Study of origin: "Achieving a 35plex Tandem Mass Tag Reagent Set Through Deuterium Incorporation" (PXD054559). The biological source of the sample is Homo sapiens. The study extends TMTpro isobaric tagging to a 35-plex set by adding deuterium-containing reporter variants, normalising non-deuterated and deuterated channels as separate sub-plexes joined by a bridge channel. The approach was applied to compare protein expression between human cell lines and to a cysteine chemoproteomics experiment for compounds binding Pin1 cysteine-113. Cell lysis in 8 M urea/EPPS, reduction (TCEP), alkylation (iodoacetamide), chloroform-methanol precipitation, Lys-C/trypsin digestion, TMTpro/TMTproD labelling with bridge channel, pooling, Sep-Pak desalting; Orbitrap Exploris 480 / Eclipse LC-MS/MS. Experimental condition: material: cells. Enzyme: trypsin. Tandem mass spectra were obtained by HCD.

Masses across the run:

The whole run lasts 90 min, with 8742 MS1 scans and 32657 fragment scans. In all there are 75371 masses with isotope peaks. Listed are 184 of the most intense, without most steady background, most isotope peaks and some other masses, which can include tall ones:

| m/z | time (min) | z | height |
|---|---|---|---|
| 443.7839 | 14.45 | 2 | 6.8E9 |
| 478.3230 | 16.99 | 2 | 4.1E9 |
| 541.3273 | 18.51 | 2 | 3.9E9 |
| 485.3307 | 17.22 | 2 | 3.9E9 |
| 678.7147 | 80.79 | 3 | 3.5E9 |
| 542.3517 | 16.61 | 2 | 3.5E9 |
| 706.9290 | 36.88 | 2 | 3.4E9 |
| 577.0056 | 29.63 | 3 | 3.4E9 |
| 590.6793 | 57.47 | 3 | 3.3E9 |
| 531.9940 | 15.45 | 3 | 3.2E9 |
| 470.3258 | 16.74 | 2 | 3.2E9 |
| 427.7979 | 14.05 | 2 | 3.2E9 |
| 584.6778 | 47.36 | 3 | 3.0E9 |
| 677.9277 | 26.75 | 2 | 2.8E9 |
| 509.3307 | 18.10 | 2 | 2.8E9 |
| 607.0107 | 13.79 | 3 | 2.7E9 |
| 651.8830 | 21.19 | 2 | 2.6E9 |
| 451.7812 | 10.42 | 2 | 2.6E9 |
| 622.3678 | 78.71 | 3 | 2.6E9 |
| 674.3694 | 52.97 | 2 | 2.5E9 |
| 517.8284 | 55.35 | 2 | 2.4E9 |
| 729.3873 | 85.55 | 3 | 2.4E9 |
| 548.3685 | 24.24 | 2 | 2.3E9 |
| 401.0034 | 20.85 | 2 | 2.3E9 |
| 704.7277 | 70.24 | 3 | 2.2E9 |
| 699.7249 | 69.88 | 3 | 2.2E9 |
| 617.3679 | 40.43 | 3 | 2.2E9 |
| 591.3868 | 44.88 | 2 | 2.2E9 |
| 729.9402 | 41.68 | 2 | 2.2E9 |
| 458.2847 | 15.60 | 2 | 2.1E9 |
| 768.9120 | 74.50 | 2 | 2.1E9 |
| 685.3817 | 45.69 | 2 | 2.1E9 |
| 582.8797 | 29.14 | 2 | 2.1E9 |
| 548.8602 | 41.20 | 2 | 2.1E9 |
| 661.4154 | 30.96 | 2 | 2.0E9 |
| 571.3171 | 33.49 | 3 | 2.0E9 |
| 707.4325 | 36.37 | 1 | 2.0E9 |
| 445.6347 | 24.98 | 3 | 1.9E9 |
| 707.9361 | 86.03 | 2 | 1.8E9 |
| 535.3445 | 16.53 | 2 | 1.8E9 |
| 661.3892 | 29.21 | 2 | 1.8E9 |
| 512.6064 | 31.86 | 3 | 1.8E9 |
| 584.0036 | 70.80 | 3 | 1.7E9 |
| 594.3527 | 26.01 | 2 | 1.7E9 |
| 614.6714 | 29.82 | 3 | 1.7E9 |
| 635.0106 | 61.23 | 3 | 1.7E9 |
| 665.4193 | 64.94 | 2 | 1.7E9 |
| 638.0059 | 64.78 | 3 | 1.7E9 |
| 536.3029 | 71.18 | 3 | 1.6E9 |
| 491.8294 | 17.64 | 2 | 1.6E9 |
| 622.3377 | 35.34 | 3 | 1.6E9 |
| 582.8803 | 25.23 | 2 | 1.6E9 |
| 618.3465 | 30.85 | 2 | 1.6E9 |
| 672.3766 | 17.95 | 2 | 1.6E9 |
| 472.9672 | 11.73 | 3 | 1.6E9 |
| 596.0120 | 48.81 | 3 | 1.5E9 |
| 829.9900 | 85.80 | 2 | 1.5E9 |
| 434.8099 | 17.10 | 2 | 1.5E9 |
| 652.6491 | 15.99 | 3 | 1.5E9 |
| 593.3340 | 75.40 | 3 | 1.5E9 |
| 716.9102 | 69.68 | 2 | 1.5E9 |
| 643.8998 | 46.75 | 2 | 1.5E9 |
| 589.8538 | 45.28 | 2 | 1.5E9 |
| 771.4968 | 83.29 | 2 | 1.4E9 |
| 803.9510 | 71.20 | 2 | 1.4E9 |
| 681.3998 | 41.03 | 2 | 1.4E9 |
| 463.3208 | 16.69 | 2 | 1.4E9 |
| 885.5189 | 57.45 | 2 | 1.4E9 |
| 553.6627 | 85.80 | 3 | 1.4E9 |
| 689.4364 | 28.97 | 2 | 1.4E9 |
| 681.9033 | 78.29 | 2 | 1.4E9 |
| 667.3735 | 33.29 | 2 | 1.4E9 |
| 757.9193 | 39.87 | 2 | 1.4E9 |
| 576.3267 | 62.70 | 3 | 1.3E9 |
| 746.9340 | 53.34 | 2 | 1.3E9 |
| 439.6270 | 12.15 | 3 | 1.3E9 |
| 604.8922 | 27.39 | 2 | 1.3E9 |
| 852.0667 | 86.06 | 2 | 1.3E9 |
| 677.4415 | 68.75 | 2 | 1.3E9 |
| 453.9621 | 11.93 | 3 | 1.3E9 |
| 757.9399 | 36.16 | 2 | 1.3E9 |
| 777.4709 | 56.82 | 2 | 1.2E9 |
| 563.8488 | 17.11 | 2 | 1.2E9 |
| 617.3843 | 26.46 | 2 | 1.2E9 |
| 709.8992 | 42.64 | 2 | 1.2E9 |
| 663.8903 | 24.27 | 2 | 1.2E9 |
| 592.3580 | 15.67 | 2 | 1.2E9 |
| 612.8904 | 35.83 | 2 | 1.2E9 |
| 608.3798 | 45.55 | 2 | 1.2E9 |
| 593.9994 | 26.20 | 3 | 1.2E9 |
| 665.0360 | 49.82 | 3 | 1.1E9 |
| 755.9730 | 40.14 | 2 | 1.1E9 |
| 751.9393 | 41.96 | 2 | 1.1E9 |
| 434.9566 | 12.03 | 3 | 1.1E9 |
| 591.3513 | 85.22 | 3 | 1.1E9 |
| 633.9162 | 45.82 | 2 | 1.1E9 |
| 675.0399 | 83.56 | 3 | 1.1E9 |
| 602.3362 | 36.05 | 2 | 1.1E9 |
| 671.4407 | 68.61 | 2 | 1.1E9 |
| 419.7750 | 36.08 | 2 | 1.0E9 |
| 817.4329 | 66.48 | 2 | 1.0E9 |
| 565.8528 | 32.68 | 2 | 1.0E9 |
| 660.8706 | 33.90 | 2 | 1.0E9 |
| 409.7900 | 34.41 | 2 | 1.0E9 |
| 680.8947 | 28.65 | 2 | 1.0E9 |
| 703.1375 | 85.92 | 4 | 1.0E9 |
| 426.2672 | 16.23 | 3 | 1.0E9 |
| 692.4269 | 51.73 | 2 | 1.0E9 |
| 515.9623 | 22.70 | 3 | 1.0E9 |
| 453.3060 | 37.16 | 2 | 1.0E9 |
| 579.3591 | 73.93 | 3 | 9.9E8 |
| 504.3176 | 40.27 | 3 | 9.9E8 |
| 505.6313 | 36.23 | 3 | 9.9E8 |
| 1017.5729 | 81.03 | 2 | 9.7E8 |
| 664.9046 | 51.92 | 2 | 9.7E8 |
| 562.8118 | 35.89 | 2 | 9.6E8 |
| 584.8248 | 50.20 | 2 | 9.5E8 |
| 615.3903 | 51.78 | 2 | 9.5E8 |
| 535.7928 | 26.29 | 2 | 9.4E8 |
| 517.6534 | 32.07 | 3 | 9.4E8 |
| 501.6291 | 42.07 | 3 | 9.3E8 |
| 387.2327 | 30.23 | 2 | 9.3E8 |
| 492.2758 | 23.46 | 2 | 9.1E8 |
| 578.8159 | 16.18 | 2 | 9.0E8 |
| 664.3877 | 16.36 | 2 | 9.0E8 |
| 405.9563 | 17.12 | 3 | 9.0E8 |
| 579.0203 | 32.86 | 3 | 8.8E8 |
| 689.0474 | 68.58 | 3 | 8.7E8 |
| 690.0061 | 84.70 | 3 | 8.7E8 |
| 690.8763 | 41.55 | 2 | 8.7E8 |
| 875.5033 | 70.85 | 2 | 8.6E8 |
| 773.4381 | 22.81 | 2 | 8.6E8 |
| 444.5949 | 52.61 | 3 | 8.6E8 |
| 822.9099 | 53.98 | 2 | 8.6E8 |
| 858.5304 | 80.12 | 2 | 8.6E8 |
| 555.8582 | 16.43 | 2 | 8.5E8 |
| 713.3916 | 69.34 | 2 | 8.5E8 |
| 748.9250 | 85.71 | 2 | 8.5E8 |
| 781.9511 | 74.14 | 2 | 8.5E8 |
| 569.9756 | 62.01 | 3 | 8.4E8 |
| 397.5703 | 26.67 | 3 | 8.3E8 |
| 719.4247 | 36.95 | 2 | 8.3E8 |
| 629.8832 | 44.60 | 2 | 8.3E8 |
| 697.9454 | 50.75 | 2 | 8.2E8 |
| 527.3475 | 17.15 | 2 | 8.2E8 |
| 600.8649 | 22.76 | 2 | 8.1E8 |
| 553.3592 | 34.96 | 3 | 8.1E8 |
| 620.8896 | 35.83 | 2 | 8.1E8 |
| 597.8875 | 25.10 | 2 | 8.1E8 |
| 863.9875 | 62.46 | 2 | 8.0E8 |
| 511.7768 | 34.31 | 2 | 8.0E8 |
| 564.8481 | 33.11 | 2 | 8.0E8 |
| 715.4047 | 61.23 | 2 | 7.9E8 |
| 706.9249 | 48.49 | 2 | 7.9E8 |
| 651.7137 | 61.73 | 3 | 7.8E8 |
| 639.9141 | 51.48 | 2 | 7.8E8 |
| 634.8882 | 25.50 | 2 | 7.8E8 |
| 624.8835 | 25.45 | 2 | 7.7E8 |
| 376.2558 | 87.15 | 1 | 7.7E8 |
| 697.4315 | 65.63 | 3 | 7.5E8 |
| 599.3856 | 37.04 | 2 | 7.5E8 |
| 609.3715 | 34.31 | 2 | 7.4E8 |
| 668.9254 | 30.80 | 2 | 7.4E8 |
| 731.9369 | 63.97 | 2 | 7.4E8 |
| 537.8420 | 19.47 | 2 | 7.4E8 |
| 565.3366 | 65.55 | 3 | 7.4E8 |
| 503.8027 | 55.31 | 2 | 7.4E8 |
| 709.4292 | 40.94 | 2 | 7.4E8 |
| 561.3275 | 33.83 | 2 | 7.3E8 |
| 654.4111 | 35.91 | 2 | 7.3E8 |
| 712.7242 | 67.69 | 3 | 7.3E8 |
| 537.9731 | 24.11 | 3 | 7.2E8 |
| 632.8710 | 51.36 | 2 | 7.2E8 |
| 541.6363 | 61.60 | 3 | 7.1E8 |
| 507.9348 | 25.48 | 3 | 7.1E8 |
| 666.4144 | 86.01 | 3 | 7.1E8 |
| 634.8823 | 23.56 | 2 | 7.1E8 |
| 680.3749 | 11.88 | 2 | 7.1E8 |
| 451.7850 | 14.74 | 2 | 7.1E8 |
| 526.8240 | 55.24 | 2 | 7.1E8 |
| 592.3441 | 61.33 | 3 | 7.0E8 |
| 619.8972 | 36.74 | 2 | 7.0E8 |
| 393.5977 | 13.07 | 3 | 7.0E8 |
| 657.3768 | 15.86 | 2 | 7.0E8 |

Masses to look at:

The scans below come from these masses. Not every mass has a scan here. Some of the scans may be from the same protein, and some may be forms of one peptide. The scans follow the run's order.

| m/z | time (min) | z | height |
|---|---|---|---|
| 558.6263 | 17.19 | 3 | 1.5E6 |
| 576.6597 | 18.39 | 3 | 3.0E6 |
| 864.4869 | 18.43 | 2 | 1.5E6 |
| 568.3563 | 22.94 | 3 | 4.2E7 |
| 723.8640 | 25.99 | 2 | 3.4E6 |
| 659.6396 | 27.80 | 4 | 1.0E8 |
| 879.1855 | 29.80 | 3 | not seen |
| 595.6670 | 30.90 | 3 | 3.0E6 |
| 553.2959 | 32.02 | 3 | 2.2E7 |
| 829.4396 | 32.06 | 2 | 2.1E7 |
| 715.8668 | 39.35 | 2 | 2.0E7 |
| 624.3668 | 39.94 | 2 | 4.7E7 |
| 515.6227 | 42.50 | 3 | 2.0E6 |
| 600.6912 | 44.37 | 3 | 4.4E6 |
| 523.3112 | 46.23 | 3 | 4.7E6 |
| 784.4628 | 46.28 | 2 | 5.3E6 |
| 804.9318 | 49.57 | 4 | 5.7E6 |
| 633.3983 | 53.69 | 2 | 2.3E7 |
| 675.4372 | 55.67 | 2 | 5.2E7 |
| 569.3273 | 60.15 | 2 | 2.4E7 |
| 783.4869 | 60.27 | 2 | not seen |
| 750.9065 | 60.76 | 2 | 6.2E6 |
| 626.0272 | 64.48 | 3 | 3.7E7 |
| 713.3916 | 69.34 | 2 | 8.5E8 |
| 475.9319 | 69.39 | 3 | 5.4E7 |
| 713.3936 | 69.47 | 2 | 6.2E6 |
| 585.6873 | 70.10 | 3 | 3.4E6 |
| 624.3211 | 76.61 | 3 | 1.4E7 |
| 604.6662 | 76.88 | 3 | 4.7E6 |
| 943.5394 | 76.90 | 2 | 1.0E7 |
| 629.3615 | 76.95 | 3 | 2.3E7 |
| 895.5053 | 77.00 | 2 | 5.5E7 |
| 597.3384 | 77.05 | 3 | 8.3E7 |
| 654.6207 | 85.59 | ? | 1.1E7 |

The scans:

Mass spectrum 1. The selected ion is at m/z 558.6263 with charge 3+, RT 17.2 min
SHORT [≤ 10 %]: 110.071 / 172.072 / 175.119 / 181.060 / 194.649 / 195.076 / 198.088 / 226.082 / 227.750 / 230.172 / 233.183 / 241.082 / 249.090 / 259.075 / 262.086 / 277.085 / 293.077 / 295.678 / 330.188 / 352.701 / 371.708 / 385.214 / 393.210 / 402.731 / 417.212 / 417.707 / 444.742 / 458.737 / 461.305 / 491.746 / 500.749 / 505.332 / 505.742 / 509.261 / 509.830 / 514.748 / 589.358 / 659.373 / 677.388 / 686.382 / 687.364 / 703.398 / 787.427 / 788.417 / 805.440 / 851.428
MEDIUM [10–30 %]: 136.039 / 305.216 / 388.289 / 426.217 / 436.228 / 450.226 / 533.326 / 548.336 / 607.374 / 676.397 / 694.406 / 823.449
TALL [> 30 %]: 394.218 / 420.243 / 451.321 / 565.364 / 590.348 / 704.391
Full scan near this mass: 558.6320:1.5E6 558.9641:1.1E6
Peak annotations: 451.32 is y1; 565.36 is y2; 694.41 is y3; 823.45 is y4; 420.24 is b1; 533.33 is b2; 590.35 is b3; 704.39 is b4; 851.43 is b5; 548.34 is y2-NH3; 676.40 is y3-H2O; 805.44 is y4-H2O; 686.38 is b4-H2O; 687.36 is b4-NH3; 787.43 is b5-CH4SO; 505.33 is a2; 172.07 is int GN; 249.09 is int M(+15.99)E-CO; 259.08 is int M(+15.99)E-H2O; 262.09 is int NM(+15.99); 277.09 is int M(+15.99)E; 305.22 is intact tag
What it could be:
1. (+304.21)-DLGNM(+15.99)EENK(+304.21)	0.99
Protein: CD166 antigen (ALCAM, Q13740)

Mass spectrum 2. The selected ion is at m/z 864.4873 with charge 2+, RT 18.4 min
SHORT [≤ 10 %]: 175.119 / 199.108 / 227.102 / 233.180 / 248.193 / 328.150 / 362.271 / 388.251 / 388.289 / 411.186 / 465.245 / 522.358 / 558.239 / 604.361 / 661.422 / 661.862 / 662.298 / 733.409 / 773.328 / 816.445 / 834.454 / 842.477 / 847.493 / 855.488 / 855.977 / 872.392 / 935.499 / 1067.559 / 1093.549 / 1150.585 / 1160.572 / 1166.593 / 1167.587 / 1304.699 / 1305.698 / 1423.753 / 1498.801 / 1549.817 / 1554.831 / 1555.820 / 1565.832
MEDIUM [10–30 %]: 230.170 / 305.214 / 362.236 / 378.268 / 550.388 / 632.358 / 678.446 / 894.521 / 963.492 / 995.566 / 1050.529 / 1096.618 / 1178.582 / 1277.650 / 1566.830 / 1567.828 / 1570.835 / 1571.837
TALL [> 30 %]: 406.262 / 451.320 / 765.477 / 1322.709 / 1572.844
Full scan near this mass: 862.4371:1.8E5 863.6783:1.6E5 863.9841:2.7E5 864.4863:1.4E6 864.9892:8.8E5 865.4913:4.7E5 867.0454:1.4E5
Peak annotations: 451.32 is y1; 550.39 is y2; 678.45 is y3; 765.48 is y4; 894.52 is y5; 995.57 is y6; 1096.62 is y7; 1322.71 is y9; 661.86 is y9++; 406.26 is b1; 632.36 is b3; 733.41 is b4; 834.45 is b5; 963.49 is b6; 1050.53 is b7; 1178.58 is b8; 1277.65 is b9; 661.42 is y3-NH3; 1304.70 is y9-H2O; 1305.70 is y9-NH3; 816.45 is b5-H2O; 1160.57 is b8-H2O; 378.27 is a1; 604.36 is a3; 935.50 is a6; 1150.59 is a8; 855.49 is prec-H2O++; 855.98 is prec-NH3++; 199.11 is int PE-CO; 227.10 is int PE; 328.15 is int PET; 558.24 is int PETTE; 305.21 is intact tag
What it could be:
1. (+304.21)-TPETTESQVK(+304.21)	0.99
Protein: TATA element modulatory factor (TMF1, P82094)

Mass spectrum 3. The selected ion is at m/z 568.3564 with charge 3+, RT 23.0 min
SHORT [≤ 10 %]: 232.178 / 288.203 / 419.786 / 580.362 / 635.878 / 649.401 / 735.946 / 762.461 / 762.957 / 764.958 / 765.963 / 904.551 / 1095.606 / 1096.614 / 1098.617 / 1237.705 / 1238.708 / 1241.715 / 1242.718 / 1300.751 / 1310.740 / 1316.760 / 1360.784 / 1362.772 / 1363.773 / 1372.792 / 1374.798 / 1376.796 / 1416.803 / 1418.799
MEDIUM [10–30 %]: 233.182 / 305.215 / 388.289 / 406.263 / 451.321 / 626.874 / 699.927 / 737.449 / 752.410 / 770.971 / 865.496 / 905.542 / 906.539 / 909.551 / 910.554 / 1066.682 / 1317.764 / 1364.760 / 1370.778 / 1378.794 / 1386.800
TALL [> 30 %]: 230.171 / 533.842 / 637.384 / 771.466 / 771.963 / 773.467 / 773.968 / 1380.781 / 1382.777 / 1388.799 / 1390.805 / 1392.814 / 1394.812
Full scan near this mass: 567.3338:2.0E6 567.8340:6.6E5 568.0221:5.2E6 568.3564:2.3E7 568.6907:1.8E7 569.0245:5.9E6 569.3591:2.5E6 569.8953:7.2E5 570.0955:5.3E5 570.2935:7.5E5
Peak annotations: 451.32 is y1; 580.36 is y2; 637.38 is y3; 752.41 is y4; 865.50 is y5; 649.40 is y6++; 406.26 is b1; 419.79 is b2++; 1066.68 is b4; 533.84 is b4++; 626.87 is b6++; 305.22 is intact tag
What it could be:
1. (+304.21)-TK(+304.21)LDGEK(+304.21)	0.99
Protein: Methionine adenosyltransferase 2 subunit beta (MAT2B, Q9NZL9)

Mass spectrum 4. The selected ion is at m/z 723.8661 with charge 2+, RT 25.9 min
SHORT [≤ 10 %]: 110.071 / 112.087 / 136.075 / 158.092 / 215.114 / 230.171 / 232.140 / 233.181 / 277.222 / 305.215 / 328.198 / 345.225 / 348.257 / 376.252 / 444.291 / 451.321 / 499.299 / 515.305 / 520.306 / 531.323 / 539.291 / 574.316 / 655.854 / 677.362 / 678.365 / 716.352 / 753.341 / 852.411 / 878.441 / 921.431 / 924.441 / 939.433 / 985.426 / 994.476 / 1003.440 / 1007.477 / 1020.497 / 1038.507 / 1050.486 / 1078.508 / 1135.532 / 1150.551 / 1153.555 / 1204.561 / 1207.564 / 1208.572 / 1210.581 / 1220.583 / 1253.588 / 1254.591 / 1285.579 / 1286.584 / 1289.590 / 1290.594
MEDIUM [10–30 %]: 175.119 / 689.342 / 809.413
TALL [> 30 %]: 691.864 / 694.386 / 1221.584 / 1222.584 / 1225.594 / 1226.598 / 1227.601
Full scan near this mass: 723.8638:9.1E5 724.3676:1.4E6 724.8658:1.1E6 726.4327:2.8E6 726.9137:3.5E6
Peak annotations: 175.12 is y1; 232.14 is y2; 345.23 is y3; 444.29 is y4; 531.32 is y5; 694.39 is y6; 809.41 is y7; 924.44 is y8; 376.25 is b1; 753.34 is b4; 1003.44 is b6; 158.09 is y1-NH3; 215.11 is y2-NH3; 328.20 is y3-NH3; 677.36 is y6-NH3; 1007.48 is y9-CH4SO; 574.32 is b3-CH4SO; 689.34 is b4-CH4SO; 939.43 is b6-CH4SO; 985.43 is b6-H2O; 1038.51 is b7-CH4SO; 1254.59 is b9-H2O; 348.26 is a1; 691.86 is prec-CH4SO++; 112.09 is imm(R-NH3); 136.08 is imm(Y); 305.22 is intact tag
What it could be:
1. (+304.21)-AM(+15.99)DDYSVIGR	0.99
Protein: Selenocysteine-specific elongation factor (EEFSEC, P57772)

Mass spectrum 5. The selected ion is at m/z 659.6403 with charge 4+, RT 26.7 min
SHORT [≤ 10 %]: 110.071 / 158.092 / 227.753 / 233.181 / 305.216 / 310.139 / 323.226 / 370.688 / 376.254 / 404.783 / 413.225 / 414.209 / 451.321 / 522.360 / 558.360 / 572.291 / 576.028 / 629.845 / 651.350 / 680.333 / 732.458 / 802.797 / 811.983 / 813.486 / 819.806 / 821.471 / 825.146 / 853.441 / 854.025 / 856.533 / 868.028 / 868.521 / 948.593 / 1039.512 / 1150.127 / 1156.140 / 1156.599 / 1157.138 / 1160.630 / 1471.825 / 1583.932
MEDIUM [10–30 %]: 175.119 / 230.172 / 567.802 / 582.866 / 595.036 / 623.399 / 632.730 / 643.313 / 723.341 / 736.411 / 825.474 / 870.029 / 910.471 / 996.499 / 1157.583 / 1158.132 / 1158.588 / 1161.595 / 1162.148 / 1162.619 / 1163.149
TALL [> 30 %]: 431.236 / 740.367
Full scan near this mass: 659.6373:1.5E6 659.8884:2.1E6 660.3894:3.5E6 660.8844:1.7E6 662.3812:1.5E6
Peak annotations: 175.12 is y1; 431.24 is y3; 643.31 is y5; 740.37 is y6; 370.69 is y6++; 853.44 is y7; 910.47 is y8; 1039.51 is y9; 1471.83 is y10; 736.41 is y10++; 376.25 is b1; 404.78 is b2++; 582.87 is b5++; 576.03 is b7+++; 595.04 is b8+++; 948.59 is b9++; 632.73 is b9+++; 158.09 is y1-NH3; 413.23 is y3-H2O; 414.21 is y3-NH3; 723.34 is y6-NH3; 310.14 is int PPD; 732.46 is int K(+304.21)EGI; 305.22 is intact tag
What it could be:
1. (+304.21)-AK(+304.21)IQDK(+304.21)EGIPPDQQR	0.99
Protein: Ubiquitin-ribosomal protein eL40 fusion protein (UBA52, P62987) (or a close relative)

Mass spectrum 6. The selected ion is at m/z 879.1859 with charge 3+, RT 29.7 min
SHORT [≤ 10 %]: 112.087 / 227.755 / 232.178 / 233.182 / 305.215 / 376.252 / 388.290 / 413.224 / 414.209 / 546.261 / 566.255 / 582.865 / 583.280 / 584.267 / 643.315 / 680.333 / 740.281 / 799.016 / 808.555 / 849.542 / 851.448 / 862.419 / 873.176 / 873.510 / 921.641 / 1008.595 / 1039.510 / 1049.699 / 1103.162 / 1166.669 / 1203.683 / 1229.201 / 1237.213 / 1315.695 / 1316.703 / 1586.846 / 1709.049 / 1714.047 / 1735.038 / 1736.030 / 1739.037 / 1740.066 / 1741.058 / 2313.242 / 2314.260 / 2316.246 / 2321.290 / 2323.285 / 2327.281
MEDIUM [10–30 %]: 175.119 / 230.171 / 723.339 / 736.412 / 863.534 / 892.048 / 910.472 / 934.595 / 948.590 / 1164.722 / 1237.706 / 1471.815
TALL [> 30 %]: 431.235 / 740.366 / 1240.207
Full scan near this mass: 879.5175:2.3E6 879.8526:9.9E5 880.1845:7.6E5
Same neutral mass as scan 5, in a different charge state, but 3 min later. Shared peaks include scan 5's y1, y3, y5, y6, y8, y9, y10 and y10++.
Peak annotations: 175.12 is y1; 431.24 is y3; 546.26 is y4; 643.32 is y5; 740.37 is y6; 910.47 is y8; 1039.51 is y9; 1471.82 is y10; 736.41 is y10++; 1586.85 is y11; 376.25 is b1; 808.56 is b2; 921.64 is b3; 1049.70 is b4; 1164.72 is b5; 582.87 is b5++; 799.02 is b6++; 863.53 is b7++; 892.05 is b8++; 948.59 is b9++; 1103.16 is b12++; 413.22 is y3-H2O; 414.21 is y3-NH3; 723.34 is y6-NH3; 1709.05 is b7-NH3; 873.18 is prec-H2O+++; 873.51 is prec-NH3+++; 566.26 is int PPDQQ; 112.09 is imm(R-NH3); 305.22 is intact tag
What it could be:
1. (+304.21)-AK(+304.21)IQDK(+304.21)EGIPPDQQR	0.99
Protein: Ubiquitin-ribosomal protein eL40 fusion protein (UBA52, P62987) (or a close relative)

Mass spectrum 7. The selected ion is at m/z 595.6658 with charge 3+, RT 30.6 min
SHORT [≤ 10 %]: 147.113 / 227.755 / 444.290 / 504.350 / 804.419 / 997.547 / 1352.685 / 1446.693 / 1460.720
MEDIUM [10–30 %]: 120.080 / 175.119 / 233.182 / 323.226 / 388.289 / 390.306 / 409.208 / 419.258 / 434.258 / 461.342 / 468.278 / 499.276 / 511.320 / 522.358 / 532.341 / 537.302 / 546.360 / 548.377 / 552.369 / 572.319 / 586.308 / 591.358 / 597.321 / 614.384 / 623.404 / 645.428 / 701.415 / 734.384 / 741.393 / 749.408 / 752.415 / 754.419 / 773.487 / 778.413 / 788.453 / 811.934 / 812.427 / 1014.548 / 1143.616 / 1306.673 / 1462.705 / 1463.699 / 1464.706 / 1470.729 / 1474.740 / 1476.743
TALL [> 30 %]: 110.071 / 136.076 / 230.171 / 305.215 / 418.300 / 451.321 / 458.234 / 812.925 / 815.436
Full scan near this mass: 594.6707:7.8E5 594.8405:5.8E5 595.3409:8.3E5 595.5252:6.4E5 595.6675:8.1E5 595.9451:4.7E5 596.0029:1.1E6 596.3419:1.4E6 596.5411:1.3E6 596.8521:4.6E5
Peak annotations: 451.32 is y1; 614.38 is y2; 701.42 is y3; 788.45 is y4; 1014.55 is y6; 997.55 is b5; 499.28 is b5++; 586.31 is b7++; 1306.67 is y8-H2O; 591.36 is b2-NH3; 754.42 is b3-NH3; 120.08 is imm(F); 136.08 is imm(Y); 305.22 is intact tag
What it could be:
1. (+304.21)-RFYPESSYK(+304.21)	0.99
Protein: Occludin (OCLN, Q16625)

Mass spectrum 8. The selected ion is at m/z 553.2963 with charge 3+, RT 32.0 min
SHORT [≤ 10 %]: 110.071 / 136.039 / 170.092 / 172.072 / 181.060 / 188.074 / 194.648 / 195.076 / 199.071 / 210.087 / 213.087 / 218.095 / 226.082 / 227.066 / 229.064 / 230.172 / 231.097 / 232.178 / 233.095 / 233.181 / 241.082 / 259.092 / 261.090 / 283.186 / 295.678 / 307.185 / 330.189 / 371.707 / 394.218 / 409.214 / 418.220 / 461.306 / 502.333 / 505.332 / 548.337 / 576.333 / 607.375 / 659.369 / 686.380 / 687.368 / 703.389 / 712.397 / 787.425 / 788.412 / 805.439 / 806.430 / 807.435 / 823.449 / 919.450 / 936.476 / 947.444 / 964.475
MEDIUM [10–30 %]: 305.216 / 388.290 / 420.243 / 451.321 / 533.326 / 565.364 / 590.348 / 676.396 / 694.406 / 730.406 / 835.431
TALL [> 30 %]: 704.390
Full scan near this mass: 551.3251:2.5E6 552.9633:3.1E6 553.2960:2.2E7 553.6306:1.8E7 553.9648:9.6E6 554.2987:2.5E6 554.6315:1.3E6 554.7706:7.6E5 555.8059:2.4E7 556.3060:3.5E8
Compared with scan 1, this peptide measures about 15.99 Da lighter. Recurring here: scan 1's b1, b2, b3, b4, y1, y2, y3 and y4. Moved by the same mass: scan 1's b5 to 835.43.
Peak annotations: 451.32 is y1; 565.36 is y2; 283.19 is y2++; 694.41 is y3; 823.45 is y4; 420.24 is b1; 533.33 is b2; 590.35 is b3; 704.39 is b4; 835.43 is b5; 964.48 is b6; 548.34 is y2-NH3; 676.40 is y3-H2O; 805.44 is y4-H2O; 806.43 is y4-NH3; 936.48 is y5-H2O; 686.38 is b4-H2O; 687.37 is b4-NH3; 947.44 is b6-NH3; 505.33 is a2; 807.44 is a5; 172.07 is int GN; 231.10 is int EE-CO; 233.10 is int ME-CO; 241.08 is int EE-H2O; 259.09 is int EE; 261.09 is int ME; 305.22 is intact tag
What it could be:
1. (+304.21)-DLGNMEENK(+304.21)	0.99
Protein: CD166 antigen (ALCAM, Q13740)

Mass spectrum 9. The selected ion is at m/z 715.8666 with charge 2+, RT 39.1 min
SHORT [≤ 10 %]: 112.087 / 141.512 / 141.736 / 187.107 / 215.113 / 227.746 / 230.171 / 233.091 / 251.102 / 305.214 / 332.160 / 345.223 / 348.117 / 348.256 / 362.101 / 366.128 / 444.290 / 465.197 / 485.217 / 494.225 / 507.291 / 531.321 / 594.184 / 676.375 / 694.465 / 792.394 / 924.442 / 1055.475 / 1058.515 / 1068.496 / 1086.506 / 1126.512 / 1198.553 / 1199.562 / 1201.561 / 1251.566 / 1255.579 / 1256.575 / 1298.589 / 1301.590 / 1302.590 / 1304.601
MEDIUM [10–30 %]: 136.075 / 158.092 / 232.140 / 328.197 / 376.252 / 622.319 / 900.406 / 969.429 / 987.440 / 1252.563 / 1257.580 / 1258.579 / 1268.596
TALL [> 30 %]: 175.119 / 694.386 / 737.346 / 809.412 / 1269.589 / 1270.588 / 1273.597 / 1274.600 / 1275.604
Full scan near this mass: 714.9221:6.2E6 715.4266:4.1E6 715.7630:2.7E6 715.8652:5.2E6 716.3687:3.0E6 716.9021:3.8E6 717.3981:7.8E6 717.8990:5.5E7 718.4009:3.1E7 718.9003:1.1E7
Relative to scan 4, the neutral mass is about 16.00 Da lighter. Shared peaks include scan 4's y1, y2, y3, y4, y5, y6, y7 and y8. Moved by the same mass: that scan's b4 to 737.35, b6 to 987.44.
Peak annotations: 175.12 is y1; 232.14 is y2; 345.22 is y3; 444.29 is y4; 531.32 is y5; 694.39 is y6; 809.41 is y7; 924.44 is y8; 1055.48 is y9; 376.25 is b1; 507.29 is b2; 622.32 is b3; 737.35 is b4; 900.41 is b5; 987.44 is b6; 1086.51 is b7; 158.09 is y1-NH3; 215.11 is y2-NH3; 328.20 is y3-NH3; 676.38 is y6-H2O; 792.39 is y7-NH3; 969.43 is b6-H2O; 1068.50 is b7-H2O; 348.26 is a1; 1058.52 is a7; 187.11 is int SV; 233.09 is int YS-H2O; 251.10 is int YS; 348.12 is int DYS-H2O; 362.10 is int MDD; 366.13 is int DYS; 465.20 is int DYSV; 112.09 is imm(R-NH3); 136.08 is imm(Y); 305.21 is intact tag
What it could be:
1. (+304.21)-AMDDYSVIGR	0.99
Protein: Selenocysteine-specific elongation factor (EEFSEC, P57772)

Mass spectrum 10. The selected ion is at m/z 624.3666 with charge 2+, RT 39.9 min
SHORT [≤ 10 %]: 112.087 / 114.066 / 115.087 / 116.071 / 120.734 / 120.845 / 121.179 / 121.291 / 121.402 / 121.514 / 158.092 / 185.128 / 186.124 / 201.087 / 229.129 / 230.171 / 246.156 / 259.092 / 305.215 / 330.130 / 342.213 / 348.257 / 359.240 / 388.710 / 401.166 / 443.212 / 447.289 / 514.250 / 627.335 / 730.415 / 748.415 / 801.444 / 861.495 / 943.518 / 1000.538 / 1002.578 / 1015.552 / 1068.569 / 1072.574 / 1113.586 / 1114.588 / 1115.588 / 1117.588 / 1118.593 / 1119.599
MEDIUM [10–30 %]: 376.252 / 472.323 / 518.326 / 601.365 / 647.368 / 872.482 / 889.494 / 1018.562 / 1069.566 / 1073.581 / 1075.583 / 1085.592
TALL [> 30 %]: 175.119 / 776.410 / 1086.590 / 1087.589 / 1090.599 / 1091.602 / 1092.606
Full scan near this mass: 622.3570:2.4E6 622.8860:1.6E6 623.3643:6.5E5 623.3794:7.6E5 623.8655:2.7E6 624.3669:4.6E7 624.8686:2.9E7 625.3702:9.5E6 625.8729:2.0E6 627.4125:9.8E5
Peak annotations: 175.12 is y1; 246.16 is y2; 359.24 is y3; 472.32 is y4; 601.37 is y5; 730.42 is y6; 801.44 is y7; 872.48 is y8; 376.25 is b1; 447.29 is b2; 518.33 is b3; 647.37 is b4; 776.41 is b5; 889.49 is b6; 1002.58 is b7; 158.09 is y1-NH3; 229.13 is y2-NH3; 342.21 is y3-NH3; 348.26 is a1; 748.42 is a5; 861.50 is a6; 330.13 is int AEE; 401.17 is int AAEE; 443.21 is int AEEL; 112.09 is imm(R-NH3); 305.22 is intact tag
What it could be:
1. (+304.21)-AAAEELLAR	0.99
Protein: Phosphatidylinositol 3,4,5-trisphosphate 5-phosphatase 2 (INPPL1, O15357)

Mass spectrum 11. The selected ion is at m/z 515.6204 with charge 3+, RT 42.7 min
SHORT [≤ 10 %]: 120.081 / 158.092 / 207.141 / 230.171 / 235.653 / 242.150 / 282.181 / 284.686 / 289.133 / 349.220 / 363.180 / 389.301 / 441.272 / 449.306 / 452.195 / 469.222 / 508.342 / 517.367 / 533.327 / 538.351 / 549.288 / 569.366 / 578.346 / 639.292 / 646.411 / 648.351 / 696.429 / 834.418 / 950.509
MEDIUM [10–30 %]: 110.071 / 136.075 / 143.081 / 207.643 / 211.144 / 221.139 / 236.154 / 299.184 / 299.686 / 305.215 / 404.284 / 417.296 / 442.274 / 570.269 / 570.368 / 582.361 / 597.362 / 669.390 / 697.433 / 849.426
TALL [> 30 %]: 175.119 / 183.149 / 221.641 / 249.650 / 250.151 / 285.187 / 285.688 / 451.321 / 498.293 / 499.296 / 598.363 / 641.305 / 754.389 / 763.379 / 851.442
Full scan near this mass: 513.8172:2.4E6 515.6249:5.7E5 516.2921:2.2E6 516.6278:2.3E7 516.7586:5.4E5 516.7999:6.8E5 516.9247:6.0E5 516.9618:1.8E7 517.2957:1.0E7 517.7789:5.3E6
Peak annotations: -
What it could be: unidentified

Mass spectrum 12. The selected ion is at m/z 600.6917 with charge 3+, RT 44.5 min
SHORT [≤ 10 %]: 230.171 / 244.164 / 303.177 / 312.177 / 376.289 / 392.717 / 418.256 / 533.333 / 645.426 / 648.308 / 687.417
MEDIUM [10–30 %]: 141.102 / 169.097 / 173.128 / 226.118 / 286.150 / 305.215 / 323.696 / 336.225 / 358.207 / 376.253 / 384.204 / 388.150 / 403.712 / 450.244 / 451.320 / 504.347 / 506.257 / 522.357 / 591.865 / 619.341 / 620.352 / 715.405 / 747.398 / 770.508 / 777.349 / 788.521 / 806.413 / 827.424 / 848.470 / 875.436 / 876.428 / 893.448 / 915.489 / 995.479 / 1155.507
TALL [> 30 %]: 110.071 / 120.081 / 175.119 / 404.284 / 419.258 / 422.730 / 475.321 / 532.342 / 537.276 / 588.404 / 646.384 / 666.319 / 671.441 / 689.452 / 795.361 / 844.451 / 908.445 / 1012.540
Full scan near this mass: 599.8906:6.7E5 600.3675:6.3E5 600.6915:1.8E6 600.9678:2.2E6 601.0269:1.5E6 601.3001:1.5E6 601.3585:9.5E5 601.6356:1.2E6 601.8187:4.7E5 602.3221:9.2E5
Peak annotations: 175.12 is y1; 312.18 is y2; 506.26 is y4; 619.34 is y5; 747.40 is y6; 844.45 is y7; 422.73 is y7++; 915.49 is y8; 1012.54 is y9; 404.28 is b1; 475.32 is b2; 588.40 is b3; 689.45 is b4; 788.52 is b5; 827.42 is y7-NH3; 671.44 is b4-H2O; 770.51 is b5-H2O; 376.29 is a1; 110.07 is imm(H); 305.22 is intact tag
What it could be:
1. (+304.21)-VAITVPAPQLGHHR	0.99
Protein: Phosphatidylinositol 3,4,5-trisphosphate 5-phosphatase 2 (INPPL1, O15357)

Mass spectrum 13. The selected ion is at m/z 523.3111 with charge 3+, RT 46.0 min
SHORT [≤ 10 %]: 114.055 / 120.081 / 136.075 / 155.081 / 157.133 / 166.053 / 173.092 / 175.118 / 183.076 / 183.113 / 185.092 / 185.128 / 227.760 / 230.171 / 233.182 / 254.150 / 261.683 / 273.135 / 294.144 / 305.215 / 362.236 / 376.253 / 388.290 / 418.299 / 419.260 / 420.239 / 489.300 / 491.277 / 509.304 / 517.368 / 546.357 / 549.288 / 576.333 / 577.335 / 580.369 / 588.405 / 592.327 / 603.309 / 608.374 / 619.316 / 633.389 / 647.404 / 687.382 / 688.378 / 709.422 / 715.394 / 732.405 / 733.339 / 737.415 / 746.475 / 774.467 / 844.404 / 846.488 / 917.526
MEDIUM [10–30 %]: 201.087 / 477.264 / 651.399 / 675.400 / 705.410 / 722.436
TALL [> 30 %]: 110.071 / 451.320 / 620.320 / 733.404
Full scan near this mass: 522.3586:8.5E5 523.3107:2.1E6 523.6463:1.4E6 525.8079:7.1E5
Peak annotations: 451.32 is y1; 261.68 is y2++; 651.40 is y3; 722.44 is y4; 420.24 is b1; 491.28 is b2; 620.32 is b3; 733.40 is b4; 846.49 is b5; 917.53 is b6; 633.39 is y3-H2O; 705.41 is y4-NH3; 715.39 is b4-H2O; 592.33 is a3; 157.13 is int IA-CO; 173.09 is int AE-CO; 183.08 is int AE-H2O; 185.13 is int IA; 201.09 is int AE; 305.22 is intact tag
What it could be:
1. (+304.21)-DAELIAEAK(+304.21)	0.99
Protein: Dystrophin (DMD, P11532)

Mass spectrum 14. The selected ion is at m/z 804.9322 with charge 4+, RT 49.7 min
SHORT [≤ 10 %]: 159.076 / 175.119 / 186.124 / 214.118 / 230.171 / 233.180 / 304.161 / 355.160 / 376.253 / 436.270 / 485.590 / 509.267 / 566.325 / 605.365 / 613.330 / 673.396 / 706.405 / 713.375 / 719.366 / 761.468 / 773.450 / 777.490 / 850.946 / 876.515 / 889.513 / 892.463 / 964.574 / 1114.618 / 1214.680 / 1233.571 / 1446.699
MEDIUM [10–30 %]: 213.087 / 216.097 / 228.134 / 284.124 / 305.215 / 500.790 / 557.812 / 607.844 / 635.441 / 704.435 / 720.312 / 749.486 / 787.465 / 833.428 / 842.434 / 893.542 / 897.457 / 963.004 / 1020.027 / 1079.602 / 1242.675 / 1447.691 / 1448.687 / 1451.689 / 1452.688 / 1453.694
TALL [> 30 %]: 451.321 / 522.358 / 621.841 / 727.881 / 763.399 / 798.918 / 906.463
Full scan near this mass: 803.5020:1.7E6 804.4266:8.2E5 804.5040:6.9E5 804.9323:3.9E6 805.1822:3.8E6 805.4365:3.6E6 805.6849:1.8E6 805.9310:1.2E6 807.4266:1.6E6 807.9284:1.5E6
Peak annotations: 451.32 is y1; 522.36 is y2; 635.44 is y3; 749.49 is y4; 893.54 is y6; 964.57 is y7; 1079.60 is y8; 673.40 is b3; 436.27 is b5++; 500.79 is b6++; 1114.62 is b7; 557.81 is b7++; 1242.68 is b8; 621.84 is b8++; 727.88 is b10++; 763.40 is b11++; 798.92 is b12++; 842.43 is b13++; 906.46 is b14++; 963.00 is b15++; 1020.03 is b16++; 876.52 is y6-NH3; 613.33 is b8-NH3++; 719.37 is b10-NH3++; 833.43 is b13-H2O++; 897.46 is b14-H2O++; 1214.68 is a8; 159.08 is int AS; 186.12 is int NV-CO; 213.09 is int PD; 214.12 is int NV; 216.10 is int SQ; 228.13 is int LN; 284.12 is int PDA; 355.16 is int PDAA; 305.22 is intact tag
What it could be:
1. (+304.21)-RPDVVENQPDAASQLNVDASGNLAK(+304.21)	0.99
Protein: Methionine adenosyltransferase 2 subunit beta (MAT2B, Q9NZL9)

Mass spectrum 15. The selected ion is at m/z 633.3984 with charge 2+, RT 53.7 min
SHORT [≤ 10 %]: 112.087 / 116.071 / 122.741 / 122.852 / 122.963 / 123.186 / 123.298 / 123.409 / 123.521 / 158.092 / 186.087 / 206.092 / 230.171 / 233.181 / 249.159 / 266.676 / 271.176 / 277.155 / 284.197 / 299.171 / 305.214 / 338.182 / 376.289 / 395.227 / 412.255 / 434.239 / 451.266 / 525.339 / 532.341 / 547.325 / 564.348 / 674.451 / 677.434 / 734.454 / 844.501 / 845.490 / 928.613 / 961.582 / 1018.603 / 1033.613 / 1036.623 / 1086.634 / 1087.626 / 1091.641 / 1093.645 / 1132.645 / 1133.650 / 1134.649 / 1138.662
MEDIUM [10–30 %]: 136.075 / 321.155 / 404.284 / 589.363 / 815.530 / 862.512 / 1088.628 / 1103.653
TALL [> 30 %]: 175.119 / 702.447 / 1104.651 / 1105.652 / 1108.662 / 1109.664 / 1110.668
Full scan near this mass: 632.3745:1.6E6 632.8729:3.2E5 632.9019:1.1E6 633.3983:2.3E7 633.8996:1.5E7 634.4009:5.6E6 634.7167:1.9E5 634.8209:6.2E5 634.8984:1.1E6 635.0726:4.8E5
Peak annotations: 175.12 is y1; 338.18 is y2; 451.27 is y3; 564.35 is y4; 677.43 is y5; 734.45 is y6; 862.51 is y7; 404.28 is b1; 532.34 is b2; 589.36 is b3; 702.45 is b4; 815.53 is b5; 928.61 is b6; 158.09 is y1-NH3; 321.16 is y2-NH3; 434.24 is y3-NH3; 547.33 is y4-NH3; 845.49 is y7-NH3; 376.29 is a1; 674.45 is a4; 284.20 is int GII; 299.17 is int QGI; 412.26 is int QGII; 112.09 is imm(R-NH3); 136.08 is imm(Y); 305.21 is intact tag
What it could be:
1. (+304.21)-VQGIIIYR	0.99
Protein: ADP/ATP translocase 3 (SLC25A6, P12236) (or a close relative)

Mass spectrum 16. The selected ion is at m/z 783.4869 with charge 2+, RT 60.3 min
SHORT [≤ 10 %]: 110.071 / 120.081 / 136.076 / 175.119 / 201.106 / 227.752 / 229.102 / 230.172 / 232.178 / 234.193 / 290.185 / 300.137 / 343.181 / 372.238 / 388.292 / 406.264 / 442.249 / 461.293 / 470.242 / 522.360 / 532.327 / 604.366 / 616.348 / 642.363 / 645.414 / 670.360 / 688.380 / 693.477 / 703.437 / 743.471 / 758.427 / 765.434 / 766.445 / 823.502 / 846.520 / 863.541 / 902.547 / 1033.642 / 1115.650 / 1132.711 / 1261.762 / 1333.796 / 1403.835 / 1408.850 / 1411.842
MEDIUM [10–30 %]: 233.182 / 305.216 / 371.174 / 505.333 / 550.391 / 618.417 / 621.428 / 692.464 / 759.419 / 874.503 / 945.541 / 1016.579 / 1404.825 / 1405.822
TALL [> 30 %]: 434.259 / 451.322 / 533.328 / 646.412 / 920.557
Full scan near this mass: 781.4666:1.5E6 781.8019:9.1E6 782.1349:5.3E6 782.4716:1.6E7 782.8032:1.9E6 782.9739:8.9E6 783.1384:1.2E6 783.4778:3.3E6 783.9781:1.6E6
Peak annotations: 451.32 is y1; 550.39 is y2; 621.43 is y3; 692.46 is y4; 823.50 is y5; 920.56 is y6; 1033.64 is y7; 1132.71 is y8; 434.26 is b1; 533.33 is b2; 646.41 is b3; 743.47 is b4; 874.50 is b5; 945.54 is b6; 1016.58 is b7; 1115.65 is b8; 406.26 is a1; 505.33 is a2; 618.42 is a3; 201.11 is int PM-CO; 229.10 is int PM; 300.14 is int PMA; 371.17 is int PMAA; 470.24 is int PMAAV; 305.22 is intact tag
What it could be:
1. (+304.21)-EVIPMAAVK(+304.21)	0.99
Protein: Bcl-2-like protein 1 (BCL2L1, Q07817)

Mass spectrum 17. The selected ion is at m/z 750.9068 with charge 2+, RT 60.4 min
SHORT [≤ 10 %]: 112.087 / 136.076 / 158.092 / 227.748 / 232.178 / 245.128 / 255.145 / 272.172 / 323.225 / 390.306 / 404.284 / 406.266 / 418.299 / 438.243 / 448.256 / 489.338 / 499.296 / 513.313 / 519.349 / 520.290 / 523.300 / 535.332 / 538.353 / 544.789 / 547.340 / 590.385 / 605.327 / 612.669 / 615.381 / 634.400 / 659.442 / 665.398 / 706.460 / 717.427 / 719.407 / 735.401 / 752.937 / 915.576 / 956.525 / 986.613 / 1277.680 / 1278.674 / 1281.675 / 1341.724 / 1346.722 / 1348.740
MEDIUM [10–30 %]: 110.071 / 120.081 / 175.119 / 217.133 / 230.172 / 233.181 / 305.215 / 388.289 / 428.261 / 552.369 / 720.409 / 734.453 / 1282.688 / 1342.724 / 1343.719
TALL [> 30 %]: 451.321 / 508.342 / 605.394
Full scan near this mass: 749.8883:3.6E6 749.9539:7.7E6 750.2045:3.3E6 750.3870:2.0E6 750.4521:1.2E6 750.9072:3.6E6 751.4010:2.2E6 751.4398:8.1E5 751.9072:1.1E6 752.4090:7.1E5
Peak annotations: -
What it could be: unassigned

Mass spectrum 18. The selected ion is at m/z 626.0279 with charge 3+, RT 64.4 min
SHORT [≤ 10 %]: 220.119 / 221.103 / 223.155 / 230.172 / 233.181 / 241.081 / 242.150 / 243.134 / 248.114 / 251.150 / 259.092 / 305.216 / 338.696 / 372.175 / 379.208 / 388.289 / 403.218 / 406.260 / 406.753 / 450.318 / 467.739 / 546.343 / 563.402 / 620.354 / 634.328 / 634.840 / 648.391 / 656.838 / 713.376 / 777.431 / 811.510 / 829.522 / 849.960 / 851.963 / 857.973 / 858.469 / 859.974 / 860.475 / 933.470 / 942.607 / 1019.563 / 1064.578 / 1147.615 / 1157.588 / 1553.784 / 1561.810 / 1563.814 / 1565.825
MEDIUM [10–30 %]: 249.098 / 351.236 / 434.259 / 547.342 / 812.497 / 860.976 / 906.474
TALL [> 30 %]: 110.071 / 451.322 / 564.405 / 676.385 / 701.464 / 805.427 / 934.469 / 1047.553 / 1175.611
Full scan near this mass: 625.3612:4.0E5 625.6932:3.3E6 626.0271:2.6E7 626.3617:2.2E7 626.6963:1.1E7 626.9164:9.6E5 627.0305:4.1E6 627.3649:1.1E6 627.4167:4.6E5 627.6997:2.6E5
Peak annotations: 451.32 is y1; 564.41 is y2; 701.46 is y3; 351.24 is y3++; 829.52 is y4; 942.61 is y5; 434.26 is b1; 547.34 is b2; 676.39 is b3; 805.43 is b4; 934.47 is b5; 1047.55 is b6; 1175.61 is b7; 656.84 is b8++; 713.38 is b9++; 811.51 is y4-H2O; 812.50 is y4-NH3; 406.75 is y4-NH3++; 406.26 is a1; 648.39 is a3; 777.43 is a4; 906.47 is a5; 1019.56 is a6; 1147.62 is a7; 620.35 is prec-NH3+++; 223.16 is int HL-CO; 241.08 is int EE-H2O; 242.15 is int LQ; 243.13 is int LE; 251.15 is int HL; 259.09 is int EE; 372.18 is int LEE; 379.21 is int LQH; 110.07 is imm(H); 305.22 is intact tag
What it could be:
1. (+304.21)-ELEEELQHLK(+304.21)	0.99
Protein: TATA element modulatory factor (TMF1, P82094)

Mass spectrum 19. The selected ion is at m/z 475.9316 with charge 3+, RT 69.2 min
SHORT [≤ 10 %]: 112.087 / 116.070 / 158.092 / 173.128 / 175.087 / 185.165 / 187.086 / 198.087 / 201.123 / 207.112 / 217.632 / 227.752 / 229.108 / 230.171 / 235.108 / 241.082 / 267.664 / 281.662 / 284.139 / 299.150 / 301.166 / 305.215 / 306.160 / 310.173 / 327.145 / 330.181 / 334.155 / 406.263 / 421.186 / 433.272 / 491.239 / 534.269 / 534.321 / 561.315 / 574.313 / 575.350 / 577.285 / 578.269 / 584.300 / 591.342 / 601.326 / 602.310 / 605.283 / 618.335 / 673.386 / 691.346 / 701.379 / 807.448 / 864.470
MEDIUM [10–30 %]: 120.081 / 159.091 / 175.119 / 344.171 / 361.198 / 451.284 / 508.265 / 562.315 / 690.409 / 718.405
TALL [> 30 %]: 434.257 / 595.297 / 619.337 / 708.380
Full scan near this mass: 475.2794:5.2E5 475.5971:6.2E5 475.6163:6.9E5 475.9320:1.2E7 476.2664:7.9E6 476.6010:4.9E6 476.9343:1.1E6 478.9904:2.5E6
Peak annotations: 175.12 is y1; 361.20 is y2; 508.27 is y3; 595.30 is y4; 708.38 is y5; 807.45 is y6; 864.47 is y7; 434.26 is b1; 562.32 is b2; 619.34 is b3; 718.41 is b4; 158.09 is y1-NH3; 344.17 is y2-NH3; 491.24 is y3-NH3; 577.29 is y4-H2O; 578.27 is y4-NH3; 601.33 is b3-H2O; 602.31 is b3-NH3; 701.38 is b4-NH3; 406.26 is a1; 534.32 is a2; 591.34 is a3; 690.41 is a4; 173.13 is int LS-CO; 201.12 is int LS; 207.11 is int SF-CO; 235.11 is int SF; 306.16 is int FW-CO; 334.16 is int FW; 421.19 is int SFW; 534.27 is int LSFW; 112.09 is imm(R-NH3); 120.08 is imm(F); 159.09 is imm(W); 305.22 is intact tag
What it could be:
1. (+304.21)-EQGVLSFWR	0.99
Protein: ADP/ATP translocase 3 (SLC25A6, P12236) (or a close relative)

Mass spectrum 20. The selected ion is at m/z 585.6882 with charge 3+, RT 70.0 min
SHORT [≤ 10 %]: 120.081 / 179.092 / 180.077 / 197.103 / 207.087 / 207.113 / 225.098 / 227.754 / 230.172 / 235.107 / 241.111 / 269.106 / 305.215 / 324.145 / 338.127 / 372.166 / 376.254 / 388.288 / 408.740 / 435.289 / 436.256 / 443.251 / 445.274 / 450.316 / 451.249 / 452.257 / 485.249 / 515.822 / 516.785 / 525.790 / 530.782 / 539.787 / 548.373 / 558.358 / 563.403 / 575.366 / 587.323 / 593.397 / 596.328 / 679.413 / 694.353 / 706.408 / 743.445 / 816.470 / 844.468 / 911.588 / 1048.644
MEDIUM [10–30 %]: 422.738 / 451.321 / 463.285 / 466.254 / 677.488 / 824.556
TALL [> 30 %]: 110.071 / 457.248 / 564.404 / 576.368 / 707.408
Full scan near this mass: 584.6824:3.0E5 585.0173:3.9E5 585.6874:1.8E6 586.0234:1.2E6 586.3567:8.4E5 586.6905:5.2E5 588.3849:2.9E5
Peak annotations: 451.32 is y1; 564.40 is y2; 677.49 is y3; 824.56 is y4; 911.59 is y5; 1048.64 is y6; 376.25 is b1; 463.29 is b2; 576.37 is b3; 707.41 is b4; 844.47 is b5; 422.74 is b5++; 466.25 is b6++; 539.79 is b7++; 596.33 is b8++; 515.82 is y6-H2O++; 445.27 is b2-H2O; 558.36 is b3-H2O; 457.25 is b6-H2O++; 530.78 is b7-H2O++; 587.32 is b8-H2O++; 435.29 is a2; 548.37 is a3; 679.41 is a4; 816.47 is a5; 197.10 is int HS-CO; 207.09 is int HS-H2O; 207.11 is int SF-CO; 225.10 is int HS; 235.11 is int SF; 241.11 is int MH-CO; 269.11 is int MH; 372.17 is int HSF; 485.25 is int HSFI; 110.07 is imm(H); 120.08 is imm(F); 305.22 is intact tag
What it could be:
1. (+304.21)-ASLMHSFILK(+304.21)	0.99
Protein: Dynein light chain roadblock-type 1 (DYNLRB1, Q9NP97)

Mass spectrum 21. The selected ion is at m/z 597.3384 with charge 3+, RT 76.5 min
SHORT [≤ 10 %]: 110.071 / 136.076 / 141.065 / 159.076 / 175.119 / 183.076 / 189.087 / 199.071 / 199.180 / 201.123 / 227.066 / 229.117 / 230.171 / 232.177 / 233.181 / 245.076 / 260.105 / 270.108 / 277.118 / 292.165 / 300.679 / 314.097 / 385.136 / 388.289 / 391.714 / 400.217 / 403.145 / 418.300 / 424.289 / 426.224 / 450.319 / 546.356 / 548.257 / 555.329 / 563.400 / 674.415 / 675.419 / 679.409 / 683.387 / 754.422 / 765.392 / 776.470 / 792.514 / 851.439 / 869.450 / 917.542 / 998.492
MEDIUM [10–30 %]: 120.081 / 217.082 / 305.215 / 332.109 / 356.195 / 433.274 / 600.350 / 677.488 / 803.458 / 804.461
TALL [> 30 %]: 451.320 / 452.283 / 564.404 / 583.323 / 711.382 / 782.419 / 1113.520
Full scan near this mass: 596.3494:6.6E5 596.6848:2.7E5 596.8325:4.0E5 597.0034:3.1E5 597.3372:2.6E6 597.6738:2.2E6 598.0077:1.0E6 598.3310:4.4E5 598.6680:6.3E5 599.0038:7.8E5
Peak annotations: 451.32 is y1; 564.40 is y2; 677.49 is y3; 792.51 is y4; 452.28 is b1; 583.32 is b2; 711.38 is b3; 782.42 is b4; 869.45 is b5; 998.49 is b6; 1113.52 is b7; 765.39 is b4-NH3; 851.44 is b5-H2O; 424.29 is a1; 555.33 is a2; 683.39 is a3; 754.42 is a4; 141.07 is int AS-H2O; 159.08 is int AS; 189.09 is int SE-CO; 199.07 is int SE-H2O; 201.12 is int DL-CO; 217.08 is int SE; 227.07 is int ED-H2O; 229.12 is int DL; 245.08 is int ED; 260.11 is int MQ; 314.10 is int SED-H2O; 332.11 is int SED; 403.15 is int ASED; 120.08 is imm(F); 305.22 is intact tag
What it could be:
1. (+304.21)-FMQASEDLLK(+304.21)	0.99
Protein: Nucleoside diphosphate kinase A (NME1, P15531) (or a close relative)

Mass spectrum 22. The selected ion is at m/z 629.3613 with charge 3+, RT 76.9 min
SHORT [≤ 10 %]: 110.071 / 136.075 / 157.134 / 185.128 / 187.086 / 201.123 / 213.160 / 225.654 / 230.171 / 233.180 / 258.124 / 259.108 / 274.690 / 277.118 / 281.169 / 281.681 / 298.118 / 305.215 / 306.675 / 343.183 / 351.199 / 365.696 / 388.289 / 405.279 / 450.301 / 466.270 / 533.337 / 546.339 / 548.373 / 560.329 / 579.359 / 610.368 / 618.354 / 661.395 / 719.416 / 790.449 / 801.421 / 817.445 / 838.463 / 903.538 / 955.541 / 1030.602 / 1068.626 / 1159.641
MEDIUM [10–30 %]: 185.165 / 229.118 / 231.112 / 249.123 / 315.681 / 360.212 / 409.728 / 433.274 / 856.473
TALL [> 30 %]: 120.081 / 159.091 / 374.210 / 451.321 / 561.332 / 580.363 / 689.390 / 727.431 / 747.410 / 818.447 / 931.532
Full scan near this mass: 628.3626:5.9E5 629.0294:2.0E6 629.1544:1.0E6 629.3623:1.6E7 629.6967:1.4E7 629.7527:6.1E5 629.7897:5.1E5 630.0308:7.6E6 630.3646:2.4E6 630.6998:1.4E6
Peak annotations: 451.32 is y1; 580.36 is y2; 727.43 is y3; 856.47 is y4; 955.54 is y5; 1068.63 is y6; 433.27 is b1; 561.33 is b2; 747.41 is b3; 818.45 is b4; 931.53 is b5; 1030.60 is b6; 1159.64 is b7; 281.68 is y2-H2O++; 838.46 is y4-H2O; 801.42 is b4-NH3; 405.28 is a1; 533.34 is a2; 719.42 is a3; 790.45 is a4; 903.54 is a5; 157.13 is int AL-CO; 185.13 is int AL; 185.17 is int LV-CO; 201.12 is int VE-CO; 213.16 is int LV; 229.12 is int VE; 249.12 is int EF-CO; 258.12 is int WA; 259.11 is int EF-H2O; 277.12 is int EF; 120.08 is imm(F); 159.09 is imm(W); 305.22 is intact tag
What it could be:
1. (+304.21)-QQWALVEFEK(+304.21)	0.99
Protein: Selenocysteine-specific elongation factor (EEFSEC, P57772)

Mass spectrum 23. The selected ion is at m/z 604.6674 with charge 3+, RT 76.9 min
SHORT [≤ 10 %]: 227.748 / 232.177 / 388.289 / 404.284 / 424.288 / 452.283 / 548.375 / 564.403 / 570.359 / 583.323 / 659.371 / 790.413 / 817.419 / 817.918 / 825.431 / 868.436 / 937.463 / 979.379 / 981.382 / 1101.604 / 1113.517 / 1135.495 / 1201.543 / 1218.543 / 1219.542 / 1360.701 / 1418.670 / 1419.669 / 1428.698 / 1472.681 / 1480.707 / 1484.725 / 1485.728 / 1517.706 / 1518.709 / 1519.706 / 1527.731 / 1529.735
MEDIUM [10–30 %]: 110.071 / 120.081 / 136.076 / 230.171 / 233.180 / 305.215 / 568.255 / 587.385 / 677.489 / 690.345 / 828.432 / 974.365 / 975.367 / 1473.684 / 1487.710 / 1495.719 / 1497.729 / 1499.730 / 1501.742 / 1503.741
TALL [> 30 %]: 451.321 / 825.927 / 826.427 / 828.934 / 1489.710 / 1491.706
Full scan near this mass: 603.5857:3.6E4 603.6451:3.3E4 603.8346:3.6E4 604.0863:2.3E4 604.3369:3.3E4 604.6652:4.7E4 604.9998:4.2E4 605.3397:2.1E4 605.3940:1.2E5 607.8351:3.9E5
Compared with scan 21, this peptide measures about 21.99 Da heavier. Shared peaks include that scan's b1, b2, y1, y2 and y3. Moved by the same mass: scan 21's b7 to 1135.50.
Peak annotations: 451.32 is y1; 564.40 is y2; 677.49 is y3; 1101.60 is y7; 1360.70 is y9; 452.28 is b1; 583.32 is b2; 1135.50 is b7; 424.29 is a1; 120.08 is imm(F); 305.22 is intact tag
What it could be:
1. (+304.21)-FMQASEDLLK(+304.21) + a sodium ion in place of a proton (+21.982 Da) (site open)	0.90
Protein: Nucleoside diphosphate kinase A (NME1, P15531) (or a close relative)

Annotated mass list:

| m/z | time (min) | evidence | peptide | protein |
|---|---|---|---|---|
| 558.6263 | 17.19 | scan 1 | (+304.21)-DLGNM(+15.99)EENK(+304.21) | ALCAM |
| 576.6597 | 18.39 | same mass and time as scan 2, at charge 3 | (+304.21)-TPETTESQVK(+304.21) | TMF1 |
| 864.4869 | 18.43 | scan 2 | (+304.21)-TPETTESQVK(+304.21) | TMF1 |
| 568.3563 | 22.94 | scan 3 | (+304.21)-TK(+304.21)LDGEK(+304.21) | MAT2B |
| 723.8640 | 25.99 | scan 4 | (+304.21)-AM(+15.99)DDYSVIGR | EEFSEC |
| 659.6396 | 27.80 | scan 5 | (+304.21)-AK(+304.21)IQDK(+304.21)EGIPPDQQR | UBA52 (or a close relative) |
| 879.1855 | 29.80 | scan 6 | (+304.21)-AK(+304.21)IQDK(+304.21)EGIPPDQQR | UBA52 (or a close relative) |
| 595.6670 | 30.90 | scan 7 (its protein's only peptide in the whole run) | (+304.21)-RFYPESSYK(+304.21) | OCLN (rests on one peptide) |
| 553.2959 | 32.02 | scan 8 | (+304.21)-DLGNMEENK(+304.21) | ALCAM |
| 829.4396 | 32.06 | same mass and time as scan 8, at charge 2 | (+304.21)-DLGNMEENK(+304.21) | ALCAM |
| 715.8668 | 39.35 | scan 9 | (+304.21)-AMDDYSVIGR | EEFSEC |
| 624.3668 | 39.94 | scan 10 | (+304.21)-AAAEELLAR | INPPL1 |
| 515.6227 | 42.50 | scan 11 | unlabelled | - |
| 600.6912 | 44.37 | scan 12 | (+304.21)-VAITVPAPQLGHHR | INPPL1 |
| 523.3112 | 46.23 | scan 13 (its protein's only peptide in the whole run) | (+304.21)-DAELIAEAK(+304.21) | DMD (rests on one peptide) |
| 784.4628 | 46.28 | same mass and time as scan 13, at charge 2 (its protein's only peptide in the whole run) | (+304.21)-DAELIAEAK(+304.21) | DMD (rests on one peptide) |
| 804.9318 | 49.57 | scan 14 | (+304.21)-RPDVVENQPDAASQLNVDASGNLAK(+304.21) | MAT2B |
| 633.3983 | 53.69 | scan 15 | (+304.21)-VQGIIIYR | SLC25A6 (or a close relative) |
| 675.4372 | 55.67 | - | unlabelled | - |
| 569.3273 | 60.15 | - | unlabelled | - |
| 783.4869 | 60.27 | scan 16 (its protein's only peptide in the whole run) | (+304.21)-EVIPMAAVK(+304.21) | BCL2L1 (rests on one peptide) |
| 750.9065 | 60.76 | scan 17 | unlabelled | - |
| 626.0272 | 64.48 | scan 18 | (+304.21)-ELEEELQHLK(+304.21) | TMF1 |
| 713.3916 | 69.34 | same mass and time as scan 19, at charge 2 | (+304.21)-EQGVLSFWR | SLC25A6 (or a close relative) |
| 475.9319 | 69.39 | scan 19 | (+304.21)-EQGVLSFWR | SLC25A6 (or a close relative) |
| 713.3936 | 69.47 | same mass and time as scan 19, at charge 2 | (+304.21)-EQGVLSFWR | SLC25A6 (or a close relative) |
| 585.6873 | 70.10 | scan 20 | (+304.21)-ASLMHSFILK(+304.21) | DYNLRB1 |
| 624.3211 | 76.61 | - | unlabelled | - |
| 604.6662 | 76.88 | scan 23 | (+304.21)-FMQASEDLLK(+304.21) with a sodium ion in place of a proton (+21.982 Da) (unlocalised) | NME1 (or a close relative) |
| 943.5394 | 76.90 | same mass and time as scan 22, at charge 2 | (+304.21)-QQWALVEFEK(+304.21) | EEFSEC |
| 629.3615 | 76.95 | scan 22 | (+304.21)-QQWALVEFEK(+304.21) | EEFSEC |
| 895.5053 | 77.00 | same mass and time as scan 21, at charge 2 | (+304.21)-FMQASEDLLK(+304.21) | NME1 (or a close relative) |
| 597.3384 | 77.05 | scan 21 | (+304.21)-FMQASEDLLK(+304.21) | NME1 (or a close relative) |
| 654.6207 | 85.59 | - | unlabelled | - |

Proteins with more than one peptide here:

- Scans 2 and 18: 2 peptides of TATA element modulatory factor (TMF1, P82094). These scans cover residues 144-153 and 599-608 of its 1093 residues.
- Scans 3 and 14: 2 peptides of Methionine adenosyltransferase 2 subunit beta (MAT2B, Q9NZL9). These scans cover residues 98-122 and 162-168 of its 334 residues.
- Scans 4, 9 and 22: 2 peptides of Selenocysteine-specific elongation factor (EEFSEC, P57772). These scans cover residues 409-418 and 482-491 of its 596 residues.
- Scans 10 and 12: 2 peptides of Phosphatidylinositol 3,4,5-trisphosphate 5-phosphatase 2 (INPPL1, O15357). These scans cover residues 29-37 and 1017-1030 of its 1258 residues.
- Scans 15 and 19: 2 peptides of ADP/ATP translocase 3 (SLC25A6, P12236). These scans cover residues 64-72 and 181-188 of its 298 residues. Each could also come from a close relative.